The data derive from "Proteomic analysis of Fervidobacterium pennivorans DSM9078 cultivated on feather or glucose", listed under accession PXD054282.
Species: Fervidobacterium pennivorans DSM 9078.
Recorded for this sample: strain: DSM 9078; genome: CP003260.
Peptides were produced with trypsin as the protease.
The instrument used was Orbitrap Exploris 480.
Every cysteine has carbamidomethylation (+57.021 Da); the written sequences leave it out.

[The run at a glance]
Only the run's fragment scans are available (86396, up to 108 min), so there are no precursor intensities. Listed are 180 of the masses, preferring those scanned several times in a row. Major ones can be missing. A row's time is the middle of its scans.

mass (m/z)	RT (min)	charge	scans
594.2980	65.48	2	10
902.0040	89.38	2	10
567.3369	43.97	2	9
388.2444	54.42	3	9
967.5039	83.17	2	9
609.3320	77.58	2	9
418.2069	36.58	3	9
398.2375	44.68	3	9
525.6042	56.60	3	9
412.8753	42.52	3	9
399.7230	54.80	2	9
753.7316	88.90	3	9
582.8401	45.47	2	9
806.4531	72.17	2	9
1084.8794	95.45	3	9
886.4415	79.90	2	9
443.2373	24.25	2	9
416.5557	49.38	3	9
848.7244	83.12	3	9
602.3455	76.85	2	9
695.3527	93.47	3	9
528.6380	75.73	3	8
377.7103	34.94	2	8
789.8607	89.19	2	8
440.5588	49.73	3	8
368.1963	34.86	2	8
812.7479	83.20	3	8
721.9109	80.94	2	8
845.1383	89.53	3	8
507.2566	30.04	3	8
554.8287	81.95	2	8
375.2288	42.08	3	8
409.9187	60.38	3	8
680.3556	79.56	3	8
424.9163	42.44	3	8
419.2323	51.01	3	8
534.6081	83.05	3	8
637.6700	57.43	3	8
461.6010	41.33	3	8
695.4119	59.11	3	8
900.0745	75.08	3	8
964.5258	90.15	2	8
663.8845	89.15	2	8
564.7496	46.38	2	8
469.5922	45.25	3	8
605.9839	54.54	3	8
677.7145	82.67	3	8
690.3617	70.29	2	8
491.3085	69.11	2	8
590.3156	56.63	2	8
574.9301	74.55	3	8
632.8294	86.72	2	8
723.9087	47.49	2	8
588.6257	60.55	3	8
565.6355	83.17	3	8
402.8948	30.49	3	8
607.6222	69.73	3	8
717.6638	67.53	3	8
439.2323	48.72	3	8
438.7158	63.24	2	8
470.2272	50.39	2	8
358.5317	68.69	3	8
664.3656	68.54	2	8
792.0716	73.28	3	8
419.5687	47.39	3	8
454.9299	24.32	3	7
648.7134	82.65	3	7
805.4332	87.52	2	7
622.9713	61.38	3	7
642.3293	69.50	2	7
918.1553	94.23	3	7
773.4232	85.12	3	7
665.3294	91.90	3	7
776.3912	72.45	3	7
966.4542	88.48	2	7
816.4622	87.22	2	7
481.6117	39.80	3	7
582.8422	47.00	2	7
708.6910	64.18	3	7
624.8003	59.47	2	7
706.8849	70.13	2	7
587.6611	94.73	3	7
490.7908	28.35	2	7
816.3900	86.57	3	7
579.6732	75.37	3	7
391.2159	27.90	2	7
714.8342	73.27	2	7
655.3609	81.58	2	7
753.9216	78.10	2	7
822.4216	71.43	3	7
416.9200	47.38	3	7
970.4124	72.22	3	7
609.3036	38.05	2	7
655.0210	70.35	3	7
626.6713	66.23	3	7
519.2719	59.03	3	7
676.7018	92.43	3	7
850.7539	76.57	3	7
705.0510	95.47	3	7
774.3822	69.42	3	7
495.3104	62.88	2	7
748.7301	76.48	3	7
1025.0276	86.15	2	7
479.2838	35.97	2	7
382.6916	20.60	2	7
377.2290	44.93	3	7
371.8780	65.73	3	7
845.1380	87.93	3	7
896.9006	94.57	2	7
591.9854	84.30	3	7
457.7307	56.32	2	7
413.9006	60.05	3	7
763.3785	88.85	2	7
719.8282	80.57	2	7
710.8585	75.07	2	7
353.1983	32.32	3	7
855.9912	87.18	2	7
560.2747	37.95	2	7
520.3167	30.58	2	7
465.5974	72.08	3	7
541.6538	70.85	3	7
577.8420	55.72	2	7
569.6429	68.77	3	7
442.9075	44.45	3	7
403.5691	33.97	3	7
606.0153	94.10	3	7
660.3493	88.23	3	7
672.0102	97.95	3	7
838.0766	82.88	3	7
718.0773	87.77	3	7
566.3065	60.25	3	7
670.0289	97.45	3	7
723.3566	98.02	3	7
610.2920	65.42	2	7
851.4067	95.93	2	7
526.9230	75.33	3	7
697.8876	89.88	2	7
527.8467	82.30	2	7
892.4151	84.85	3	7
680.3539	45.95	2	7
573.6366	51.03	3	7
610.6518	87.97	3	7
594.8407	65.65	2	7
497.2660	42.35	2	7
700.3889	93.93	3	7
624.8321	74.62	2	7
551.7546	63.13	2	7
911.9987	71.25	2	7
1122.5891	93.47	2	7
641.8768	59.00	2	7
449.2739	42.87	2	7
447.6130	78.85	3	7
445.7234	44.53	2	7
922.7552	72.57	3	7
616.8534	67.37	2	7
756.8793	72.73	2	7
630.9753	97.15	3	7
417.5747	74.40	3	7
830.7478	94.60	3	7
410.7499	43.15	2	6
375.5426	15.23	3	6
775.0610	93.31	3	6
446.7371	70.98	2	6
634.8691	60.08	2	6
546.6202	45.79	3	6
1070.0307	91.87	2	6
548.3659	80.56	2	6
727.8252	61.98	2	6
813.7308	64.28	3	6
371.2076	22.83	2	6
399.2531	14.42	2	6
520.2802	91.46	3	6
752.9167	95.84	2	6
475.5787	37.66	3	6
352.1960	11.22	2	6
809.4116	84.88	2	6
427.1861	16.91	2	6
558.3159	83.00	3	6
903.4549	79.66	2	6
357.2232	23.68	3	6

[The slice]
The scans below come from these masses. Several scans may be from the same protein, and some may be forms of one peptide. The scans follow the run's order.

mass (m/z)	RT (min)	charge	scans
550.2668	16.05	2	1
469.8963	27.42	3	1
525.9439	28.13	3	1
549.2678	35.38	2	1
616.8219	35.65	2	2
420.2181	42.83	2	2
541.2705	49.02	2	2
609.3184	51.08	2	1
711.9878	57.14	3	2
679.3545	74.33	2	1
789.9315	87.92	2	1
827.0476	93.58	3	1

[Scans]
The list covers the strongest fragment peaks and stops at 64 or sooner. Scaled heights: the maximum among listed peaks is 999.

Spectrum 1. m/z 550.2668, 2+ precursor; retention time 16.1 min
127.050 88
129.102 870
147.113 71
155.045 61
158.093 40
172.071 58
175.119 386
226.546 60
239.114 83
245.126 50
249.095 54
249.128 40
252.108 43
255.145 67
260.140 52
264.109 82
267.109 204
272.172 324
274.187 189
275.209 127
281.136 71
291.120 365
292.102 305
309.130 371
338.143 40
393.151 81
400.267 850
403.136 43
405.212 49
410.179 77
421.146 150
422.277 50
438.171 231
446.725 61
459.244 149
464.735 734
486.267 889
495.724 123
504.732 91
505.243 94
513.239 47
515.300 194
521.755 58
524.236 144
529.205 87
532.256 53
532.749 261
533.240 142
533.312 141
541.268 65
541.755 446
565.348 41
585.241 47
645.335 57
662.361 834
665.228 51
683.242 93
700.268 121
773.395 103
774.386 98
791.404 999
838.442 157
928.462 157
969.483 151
Assigned peaks: none made
Peptide candidates: unidentified

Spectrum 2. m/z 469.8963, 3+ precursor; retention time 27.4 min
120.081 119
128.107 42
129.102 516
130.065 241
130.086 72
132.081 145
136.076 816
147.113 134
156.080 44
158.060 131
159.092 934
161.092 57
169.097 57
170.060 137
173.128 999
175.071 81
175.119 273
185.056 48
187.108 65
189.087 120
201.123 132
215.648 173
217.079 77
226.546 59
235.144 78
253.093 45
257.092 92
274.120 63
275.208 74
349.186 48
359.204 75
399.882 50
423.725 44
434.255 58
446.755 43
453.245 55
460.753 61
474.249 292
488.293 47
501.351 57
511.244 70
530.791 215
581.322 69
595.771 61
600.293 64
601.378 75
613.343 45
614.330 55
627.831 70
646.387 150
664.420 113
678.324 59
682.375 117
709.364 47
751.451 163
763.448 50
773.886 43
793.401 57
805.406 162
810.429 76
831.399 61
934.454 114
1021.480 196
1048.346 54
Assigned peaks: y1 +K at 147.11; y2 +K at 275.21; y7 at 805.41; y8 +E at 934.45; y9 +S at 1021.48; y9++ at 511.24; b2 +SL at 201.12; y1-H2O at 129.10; y1-NH3 at 130.09; y10-NH3++ at 595.77; a2 at 173.13; a3 at 359.20; imm W at 159.09
Peptide candidates:
* SLWSEGNEETKK - almost certain

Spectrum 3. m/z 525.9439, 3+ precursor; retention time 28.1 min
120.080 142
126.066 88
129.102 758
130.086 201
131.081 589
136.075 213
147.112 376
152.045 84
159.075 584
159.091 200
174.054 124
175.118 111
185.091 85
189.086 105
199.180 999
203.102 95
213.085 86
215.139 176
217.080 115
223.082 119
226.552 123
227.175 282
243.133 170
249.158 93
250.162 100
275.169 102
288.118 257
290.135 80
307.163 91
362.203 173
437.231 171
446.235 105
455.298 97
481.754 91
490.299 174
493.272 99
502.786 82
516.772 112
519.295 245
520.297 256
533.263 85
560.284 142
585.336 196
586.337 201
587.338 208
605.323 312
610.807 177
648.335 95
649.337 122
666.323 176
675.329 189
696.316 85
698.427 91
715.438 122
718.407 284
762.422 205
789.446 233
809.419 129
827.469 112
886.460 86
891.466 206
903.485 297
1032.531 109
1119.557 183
Assigned peaks: y1 +K at 147.11; y3 +GA at 275.17; y4 +S at 362.20; y5 +K at 490.30; y6 +D at 605.32; y7 +I at 718.41; y8 +A at 789.45; y9 +N at 903.49; y10 +E at 1032.53; y10++ at 516.77; y11 +S at 1119.56; y11++ at 560.28; y12++ +T at 610.81; y13++ +E at 675.33; b2 +LL at 227.18; y1-H2O at 129.10; y1-NH3 at 130.09; y9-NH3 at 886.46; y13-H2O++ at 666.32; a2 at 199.18
Peptide candidates:
* LLETSENAIDKSGAK - almost certain

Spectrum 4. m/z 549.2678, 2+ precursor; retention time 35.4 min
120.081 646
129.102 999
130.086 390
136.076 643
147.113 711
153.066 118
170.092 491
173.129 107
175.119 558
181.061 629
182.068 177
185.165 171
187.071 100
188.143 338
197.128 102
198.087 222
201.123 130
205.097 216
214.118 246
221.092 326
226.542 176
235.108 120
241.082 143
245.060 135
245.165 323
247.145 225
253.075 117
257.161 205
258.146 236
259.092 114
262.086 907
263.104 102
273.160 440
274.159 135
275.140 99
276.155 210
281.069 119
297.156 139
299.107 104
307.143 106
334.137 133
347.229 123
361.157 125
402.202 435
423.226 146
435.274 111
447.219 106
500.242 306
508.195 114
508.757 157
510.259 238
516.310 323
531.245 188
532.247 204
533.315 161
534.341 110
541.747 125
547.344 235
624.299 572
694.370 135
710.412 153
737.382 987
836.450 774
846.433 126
Assigned peaks: y1 +K at 147.11; y2 +E at 276.16; y3 +F at 423.23; y4 +S at 510.26; y5 +N at 624.30; y6 +I at 737.38; y7 +V at 836.45; b2 +NM(ox) at 262.09; b3 +V at 361.16; y1-H2O at 129.10; y1-NH3 at 130.09; y2-H2O at 258.15; b2-CH4SO at 198.09; b2-NH3 at 245.06; b3-CH4SO at 297.16; imm F at 120.08
Peptide candidates:
* NM(ox)VINSFEK - almost certain

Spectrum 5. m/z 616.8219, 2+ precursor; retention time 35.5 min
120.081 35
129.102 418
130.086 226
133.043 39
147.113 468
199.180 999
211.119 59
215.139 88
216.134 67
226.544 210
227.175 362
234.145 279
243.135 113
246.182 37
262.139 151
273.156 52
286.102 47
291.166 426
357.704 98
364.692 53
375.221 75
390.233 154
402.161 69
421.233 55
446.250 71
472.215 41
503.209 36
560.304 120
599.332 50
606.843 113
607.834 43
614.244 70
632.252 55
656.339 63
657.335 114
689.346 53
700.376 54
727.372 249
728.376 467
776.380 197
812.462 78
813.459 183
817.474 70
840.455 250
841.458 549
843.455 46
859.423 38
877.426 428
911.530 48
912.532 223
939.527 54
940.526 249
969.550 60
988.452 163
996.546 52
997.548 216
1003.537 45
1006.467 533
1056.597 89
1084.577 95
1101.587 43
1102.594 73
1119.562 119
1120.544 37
Against scan 3, the neutral mass is about 343.18 Da lighter. Shared peaks include that scan's b2 and y1. Moved by the same mass: that scan's y6 to 262.14 (y2 here), y7 to 375.22 (y3 here), y9 to 560.30 (y5 here), y10 to 689.35 (y6 here), y11 to 776.38 (y7 here).
Assigned peaks: y1 +K at 147.11; y2 +D at 262.14; y3 +I at 375.22; y5 +NA at 560.30; y6 +E at 689.35; y7 +S at 776.38; y8 +T at 877.43; y9 +E at 1006.47; y10 +L at 1119.56; b2 +LL at 227.18; y1-H2O at 129.10; y1-NH3 at 130.09; y8-H2O at 859.42; y9-H2O at 988.45; a2 at 199.18; int(SENA) at 402.16
Peptide candidates:
* LLETSENAIDK - almost certain

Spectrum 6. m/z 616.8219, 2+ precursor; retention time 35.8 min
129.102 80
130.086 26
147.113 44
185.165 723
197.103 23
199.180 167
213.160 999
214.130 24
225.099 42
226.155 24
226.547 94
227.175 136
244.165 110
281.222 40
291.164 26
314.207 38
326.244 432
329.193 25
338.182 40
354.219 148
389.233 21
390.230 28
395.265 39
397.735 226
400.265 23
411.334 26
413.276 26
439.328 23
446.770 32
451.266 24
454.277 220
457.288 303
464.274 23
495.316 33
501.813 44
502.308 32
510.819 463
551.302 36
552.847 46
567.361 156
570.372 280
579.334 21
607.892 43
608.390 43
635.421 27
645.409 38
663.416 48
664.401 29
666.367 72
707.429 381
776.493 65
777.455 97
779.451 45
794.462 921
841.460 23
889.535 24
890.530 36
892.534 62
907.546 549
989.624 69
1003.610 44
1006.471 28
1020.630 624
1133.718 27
Same precursor as scan 5 and at about the same time. The peaks in common include scan 5's b2, y1 and y9.
Assigned peaks: y1 +K at 147.11; y9 at 1006.47; b2 +LL at 227.18; y1-H2O at 129.10; y1-NH3 at 130.09; a2 at 199.18
Peptide candidates:
* LLETSENAIDK - about even

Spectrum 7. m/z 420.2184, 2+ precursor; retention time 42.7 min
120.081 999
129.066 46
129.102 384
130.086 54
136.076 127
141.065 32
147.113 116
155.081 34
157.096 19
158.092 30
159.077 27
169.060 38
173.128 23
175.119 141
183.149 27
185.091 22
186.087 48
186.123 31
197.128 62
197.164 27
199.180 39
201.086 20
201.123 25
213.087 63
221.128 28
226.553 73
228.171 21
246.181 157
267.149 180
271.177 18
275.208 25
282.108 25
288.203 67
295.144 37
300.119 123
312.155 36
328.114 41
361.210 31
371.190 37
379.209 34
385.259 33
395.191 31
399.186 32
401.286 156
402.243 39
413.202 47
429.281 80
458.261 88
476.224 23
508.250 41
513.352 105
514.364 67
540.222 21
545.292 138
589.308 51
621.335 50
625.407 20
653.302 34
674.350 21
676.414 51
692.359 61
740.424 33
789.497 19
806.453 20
Assigned peaks: y1 +K at 147.11; y2 +V at 246.18; y3 +D at 361.21; y4 +P at 458.26; y5 +S at 545.29; y6 +F at 692.36; b2 +FF at 295.14; y1-H2O at 129.10; y1-NH3 at 130.09; y2-H2O at 228.17; y6-H2O at 674.35; a2 at 267.15; int(SP-CO) at 157.10; int(SP) at 185.09; int(PD) at 213.09; int(SPD-H2O) at 282.11; int(SPD) at 300.12; int(PDV) at 312.16; int(SPDV) at 399.19; imm F at 120.08
Peptide candidates:
* FFSPDVK - almost certain

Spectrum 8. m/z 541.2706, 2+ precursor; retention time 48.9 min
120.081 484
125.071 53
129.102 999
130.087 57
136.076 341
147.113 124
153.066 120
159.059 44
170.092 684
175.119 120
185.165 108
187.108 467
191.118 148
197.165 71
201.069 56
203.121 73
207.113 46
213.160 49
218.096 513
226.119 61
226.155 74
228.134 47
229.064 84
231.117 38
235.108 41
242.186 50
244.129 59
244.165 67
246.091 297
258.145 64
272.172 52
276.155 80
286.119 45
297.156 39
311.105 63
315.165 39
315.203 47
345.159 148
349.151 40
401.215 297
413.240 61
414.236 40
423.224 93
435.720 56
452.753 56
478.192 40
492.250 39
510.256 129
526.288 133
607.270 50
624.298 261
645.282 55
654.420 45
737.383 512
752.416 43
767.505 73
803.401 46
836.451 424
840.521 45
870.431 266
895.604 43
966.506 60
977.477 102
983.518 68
Relative to scan 4, this peptide measures about 15.99 Da lighter. The peaks in common include that scan's y1, y2, y3, y4, y5, y6 and y7. Moved by the same mass: scan 4's b2 to 246.09, b3 to 345.16.
Assigned peaks: y1 +K at 147.11; y2 +E at 276.16; y3 +F at 423.22; y4 +S at 510.26; y5 +N at 624.30; y6 +I at 737.38; y7 +V at 836.45; b2 +NM at 246.09; b3 +V at 345.16; y1-H2O at 129.10; y1-NH3 at 130.09; y2-H2O at 258.15; y4-H2O at 492.25; y5-NH3 at 607.27; b2-NH3 at 229.06; a2 at 218.10; int(INS-H2O) at 297.16; int(INS) at 315.17; int(NSF) at 349.15; int(VINS) at 414.24; int(NSFE) at 478.19; imm F at 120.08
Peptide candidates:
* NMVINSFEK - almost certain

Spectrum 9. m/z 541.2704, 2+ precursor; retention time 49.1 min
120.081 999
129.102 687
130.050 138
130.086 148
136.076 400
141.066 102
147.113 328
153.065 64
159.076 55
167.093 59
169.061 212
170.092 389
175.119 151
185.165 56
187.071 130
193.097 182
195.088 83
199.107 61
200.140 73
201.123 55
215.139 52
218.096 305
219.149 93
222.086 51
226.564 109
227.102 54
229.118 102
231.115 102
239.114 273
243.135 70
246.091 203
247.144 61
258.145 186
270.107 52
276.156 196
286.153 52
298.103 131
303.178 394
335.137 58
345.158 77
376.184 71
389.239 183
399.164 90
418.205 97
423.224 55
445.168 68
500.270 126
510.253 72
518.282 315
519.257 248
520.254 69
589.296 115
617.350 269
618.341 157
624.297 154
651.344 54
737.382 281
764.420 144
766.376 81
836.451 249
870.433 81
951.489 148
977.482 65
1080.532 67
Same precursor as scan 8 and at about the same time. Shared peaks include scan 8's b3, y1, y2, y3, y4, y5, y6 and y7.
Assigned peaks: y1 +K at 147.11; y2 +E at 276.16; y3 +F at 423.22; y4 +S at 510.25; y5 +N at 624.30; y6 +I at 737.38; y7 +V at 836.45; b2 +NM at 246.09; b3 +V at 345.16; y1-H2O at 129.10; y1-NH3 at 130.09; y2-H2O at 258.15; a2 at 218.10; imm F at 120.08
Peptide candidates:
* NMVINSFEK - almost certain
Further peaks fit a co-eluting peptide: EGEFVELEK, charge 2, m/z 540.27; its peaks: b2 at 187.07; y3 at 389.24; y4 at 518.28; y5 at 617.35; y6 at 764.42

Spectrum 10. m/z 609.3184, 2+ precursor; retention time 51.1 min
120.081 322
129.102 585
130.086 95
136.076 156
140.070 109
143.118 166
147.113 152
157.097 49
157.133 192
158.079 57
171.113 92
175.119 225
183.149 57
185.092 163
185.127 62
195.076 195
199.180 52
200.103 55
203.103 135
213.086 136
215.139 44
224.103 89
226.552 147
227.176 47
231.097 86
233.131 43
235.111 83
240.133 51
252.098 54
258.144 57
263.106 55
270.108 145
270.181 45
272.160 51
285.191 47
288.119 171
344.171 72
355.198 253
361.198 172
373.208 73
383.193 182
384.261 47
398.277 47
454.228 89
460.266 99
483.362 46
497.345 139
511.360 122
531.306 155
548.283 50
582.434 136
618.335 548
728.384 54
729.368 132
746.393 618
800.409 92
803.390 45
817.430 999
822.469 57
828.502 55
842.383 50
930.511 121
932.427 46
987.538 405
Assigned peaks: y1 +R at 175.12; y2 +W at 361.20; y3 +V at 460.27; y4 +A at 531.31; y5 +S at 618.34; y6 +Q at 746.39; y7 +A at 817.43; y8 +L at 930.51; y9 +G at 987.54; b2 +ET at 231.10; b3 +G at 288.12; y2-NH3 at 344.17; y6-H2O at 728.38; y6-NH3 at 729.37; y7-NH3 at 800.41; b2-H2O at 213.09; b3-H2O at 270.11; b4-H2O at 383.19; b5-H2O at 454.23; a2 at 203.10; int(GL-CO) at 143.12; int(LA-CO) at 157.13; int(GL) at 171.11; int(LA) at 185.13; int(AQ) at 200.10; int(SAV-H2O) at 240.13; int(SAV) at 258.14; int(TGL) at 272.16
Peptide candidates:
* ETGLAQSAVWR - almost certain

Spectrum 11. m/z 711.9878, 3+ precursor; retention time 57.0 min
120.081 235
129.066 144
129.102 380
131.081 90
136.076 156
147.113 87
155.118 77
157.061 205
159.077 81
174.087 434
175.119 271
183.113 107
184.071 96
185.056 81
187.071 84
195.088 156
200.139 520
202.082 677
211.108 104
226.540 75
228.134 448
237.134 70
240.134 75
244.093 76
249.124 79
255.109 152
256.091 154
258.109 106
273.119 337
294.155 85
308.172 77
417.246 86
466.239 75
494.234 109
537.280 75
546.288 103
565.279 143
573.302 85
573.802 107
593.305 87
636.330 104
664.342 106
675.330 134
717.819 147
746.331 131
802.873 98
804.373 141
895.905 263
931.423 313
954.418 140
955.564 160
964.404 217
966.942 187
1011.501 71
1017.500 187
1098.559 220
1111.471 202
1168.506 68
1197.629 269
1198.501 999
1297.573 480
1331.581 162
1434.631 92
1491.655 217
Assigned peaks: y1 +R at 175.12; y3 +LE at 417.25; y4 +E at 546.29; y5 +E at 675.33; y6 +E at 804.37; y7 +C at 964.40; y8 +F at 1111.47; y9 +S at 1198.50; y10 +V at 1297.57; y11 +H at 1434.63; y11++ at 717.82; y12 +G at 1491.66; y12++ at 746.33; y13++ +I at 802.87; y15++ +GE at 895.91; y16++ +A at 931.42; y17++ +A at 966.94; b2 +NS at 202.08; b3 +A at 273.12; b2-H2O at 184.07; b2-NH3 at 185.06; b3-H2O at 255.11; b3-NH3 at 256.09; a2 at 174.09; int(AG) at 129.07; int(SA-CO) at 131.08; int(SA) at 159.08; int(GE) at 187.07; int(GH) at 195.09; int(HV) at 237.13; int(AGE) at 258.11; int(GHV) at 294.16; int(IGH) at 308.17; imm F at 120.08
Peptide candidates:
* NSAAGEIGHVSFCEEELER - almost certain

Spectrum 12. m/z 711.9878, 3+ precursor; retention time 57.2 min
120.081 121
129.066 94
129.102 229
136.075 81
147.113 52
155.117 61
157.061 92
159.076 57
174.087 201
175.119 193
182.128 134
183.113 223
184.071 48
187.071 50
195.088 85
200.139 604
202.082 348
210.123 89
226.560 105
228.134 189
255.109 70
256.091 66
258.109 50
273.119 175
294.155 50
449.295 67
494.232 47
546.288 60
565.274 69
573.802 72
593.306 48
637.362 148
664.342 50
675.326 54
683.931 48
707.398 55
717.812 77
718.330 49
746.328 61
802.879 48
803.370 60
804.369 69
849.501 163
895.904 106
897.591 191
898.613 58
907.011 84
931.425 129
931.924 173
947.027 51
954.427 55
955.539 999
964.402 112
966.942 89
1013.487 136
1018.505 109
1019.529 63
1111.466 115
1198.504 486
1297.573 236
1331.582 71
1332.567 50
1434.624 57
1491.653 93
The same precursor as scan 11 and at about the same time. The peaks in common include scan 11's y11, y11++, y12, y12++, y13++, y15++, y16++ and y17++.
Assigned peaks: y1 +R at 175.12; y4 +ELE at 546.29; y5 +E at 675.33; y6 +E at 804.37; y7 +C at 964.40; y8 +F at 1111.47; y9 +S at 1198.50; y10 +V at 1297.57; y11 +H at 1434.62; y11++ at 717.81; y12 +G at 1491.65; y12++ at 746.33; y13++ +I at 802.88; y15++ +GE at 895.90; y16++ +A at 931.43; y17++ +A at 966.94; b2 +NS at 202.08; b3 +A at 273.12; b2-H2O at 184.07; b3-H2O at 255.11; b3-NH3 at 256.09; a2 at 174.09; int(AGE) at 258.11; int(GHV) at 294.16; imm F at 120.08; y16++ 13C at 931.92
Peptide candidates:
* NSAAGEIGHVSFCEEELER - almost certain

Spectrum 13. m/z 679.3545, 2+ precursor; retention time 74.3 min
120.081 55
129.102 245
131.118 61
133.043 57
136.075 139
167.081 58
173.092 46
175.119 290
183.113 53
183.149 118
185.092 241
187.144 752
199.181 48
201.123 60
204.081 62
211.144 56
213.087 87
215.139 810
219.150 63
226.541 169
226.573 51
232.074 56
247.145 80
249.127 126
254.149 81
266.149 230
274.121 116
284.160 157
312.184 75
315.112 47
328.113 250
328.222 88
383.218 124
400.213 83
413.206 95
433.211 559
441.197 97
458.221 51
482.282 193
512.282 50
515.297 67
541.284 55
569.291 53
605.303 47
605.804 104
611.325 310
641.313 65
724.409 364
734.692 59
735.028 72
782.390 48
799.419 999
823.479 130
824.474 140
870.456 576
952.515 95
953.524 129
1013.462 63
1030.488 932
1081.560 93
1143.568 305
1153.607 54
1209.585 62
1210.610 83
Assigned peaks: y1 +R at 175.12; y6 at 799.42; y6++ at 400.21; y7 +A at 870.46; y8 +C at 1030.49; y9 +I at 1143.57; b2 +TL at 215.14; b3 +I at 328.22; y6-NH3 at 782.39; y8-NH3 at 1013.46; b5-H2O at 541.28; a2 at 187.14; int(CA-CO) at 204.08; int(CA) at 232.07; int(IC) at 274.12; imm C(cam) at 133.04
Peptide candidates:
* TLICAPNLNWR - almost certain

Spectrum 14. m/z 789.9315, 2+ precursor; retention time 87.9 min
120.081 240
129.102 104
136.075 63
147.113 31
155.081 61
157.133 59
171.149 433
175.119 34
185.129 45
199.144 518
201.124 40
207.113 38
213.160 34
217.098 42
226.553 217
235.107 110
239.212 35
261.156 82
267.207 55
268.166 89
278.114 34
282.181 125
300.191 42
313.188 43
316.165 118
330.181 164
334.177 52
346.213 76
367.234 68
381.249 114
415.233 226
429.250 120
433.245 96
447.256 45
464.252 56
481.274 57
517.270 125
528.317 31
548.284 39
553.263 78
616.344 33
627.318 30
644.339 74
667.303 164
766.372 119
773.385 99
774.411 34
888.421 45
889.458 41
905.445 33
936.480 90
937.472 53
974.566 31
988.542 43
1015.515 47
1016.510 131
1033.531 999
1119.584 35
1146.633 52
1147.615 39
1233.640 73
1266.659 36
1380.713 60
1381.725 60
Assigned peaks: y1 +K at 147.11; y2 +N at 261.16; y4 +YE at 553.26; y5 +N at 667.30; y6 +V at 766.37; y8 +GI at 936.48; y9 +P at 1033.53; y9++ at 517.27; y11 +SL at 1233.64; y12 +F at 1380.71; b2 +VV at 199.14; b3 +F at 346.21; b4 +S at 433.25; y1-H2O at 129.10; y9-H2O at 1015.52; y9-NH3 at 1016.51; b4-H2O at 415.23; b5-H2O at 528.32; a2 at 171.15; int(PG) at 155.08; int(SL) at 201.12; int(FS-CO) at 207.11; int(IV) at 213.16; int(FS-H2O) at 217.10; int(FS) at 235.11; int(LPG) at 268.17; int(NY) at 278.11; int(VFS-H2O) at 316.17; int(VFS) at 334.18; int(PGIV) at 367.23; int(LPGI) at 381.25; int(PGIVN) at 481.27; int(PGIVNY) at 644.34; imm F at 120.08; imm Y at 136.08; y12 13C at 1381.73
Peptide candidates:
* VVFSLPGIVNYENK - almost certain

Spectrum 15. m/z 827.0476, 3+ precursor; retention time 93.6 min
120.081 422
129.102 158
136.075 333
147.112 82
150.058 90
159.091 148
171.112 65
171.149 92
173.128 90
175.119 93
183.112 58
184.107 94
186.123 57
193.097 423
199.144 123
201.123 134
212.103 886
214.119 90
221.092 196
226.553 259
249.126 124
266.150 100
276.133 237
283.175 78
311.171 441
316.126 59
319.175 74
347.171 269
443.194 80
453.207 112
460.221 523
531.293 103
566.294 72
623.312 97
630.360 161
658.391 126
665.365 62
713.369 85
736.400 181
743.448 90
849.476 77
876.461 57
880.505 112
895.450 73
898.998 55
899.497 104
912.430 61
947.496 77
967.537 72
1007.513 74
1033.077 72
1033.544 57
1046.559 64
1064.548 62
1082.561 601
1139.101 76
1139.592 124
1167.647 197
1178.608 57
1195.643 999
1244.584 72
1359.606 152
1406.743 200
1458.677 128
Assigned peaks: y1 +K at 147.11; y7 at 895.45; y10 +SFD at 1244.58; y11 +D at 1359.61; y12 +V at 1458.68; b2 +GY at 221.09; y1-H2O at 129.10; a2 at 193.10; imm F at 120.08; imm Y at 136.08; imm W at 159.09
Peptide candidates:
* GYLDGSWEIVDSFDTQKDFEK - highly likely

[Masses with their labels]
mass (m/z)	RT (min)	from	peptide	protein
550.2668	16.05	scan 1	unknown	-
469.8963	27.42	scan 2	SLWSEGNEETKK	Transcriptional regulator/sugar kinase (H9UAK7)
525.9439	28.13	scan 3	LLETSENAIDKSGAK	Transcriptional regulator/sugar kinase (H9UAK7)
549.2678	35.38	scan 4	NM(ox)VINSFEK	Transcriptional regulator/sugar kinase (H9UAK7)
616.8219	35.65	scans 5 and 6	LLETSENAIDK	Transcriptional regulator/sugar kinase (H9UAK7)
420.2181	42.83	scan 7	FFSPDVK	Transcriptional regulator/sugar kinase (H9UAK7)
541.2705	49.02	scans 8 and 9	NMVINSFEK	Transcriptional regulator/sugar kinase (H9UAK7)
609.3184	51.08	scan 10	ETGLAQSAVWR	Transcriptional regulator/sugar kinase (H9UAK7)
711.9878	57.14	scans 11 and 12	NSAAGEIGHVSFCEEELER	Transcriptional regulator/sugar kinase (H9UAK7)
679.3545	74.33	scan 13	TLICAPNLNWR	Transcriptional regulator/sugar kinase (H9UAK7)
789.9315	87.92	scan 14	VVFSLPGIVNYENK	Transcriptional regulator/sugar kinase (H9UAK7)
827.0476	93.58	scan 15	GYLDGSWEIVDSFDTQKDFEK	Transcriptional regulator/sugar kinase (H9UAK7)

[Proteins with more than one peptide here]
- Scans 2, 3, 4, 5, 7, 8, 9, 10, 11, 12, 13, 14 and 15: 10 peptides of Transcriptional regulator/sugar kinase (Ferpe_0410, H9UAK7). These scans cover residues 36-46, 97-117, 120-128, 142-166, 196-202, 231-249, 256-270 and 283-294 of its 380 residues. Scan 6 may belong here too.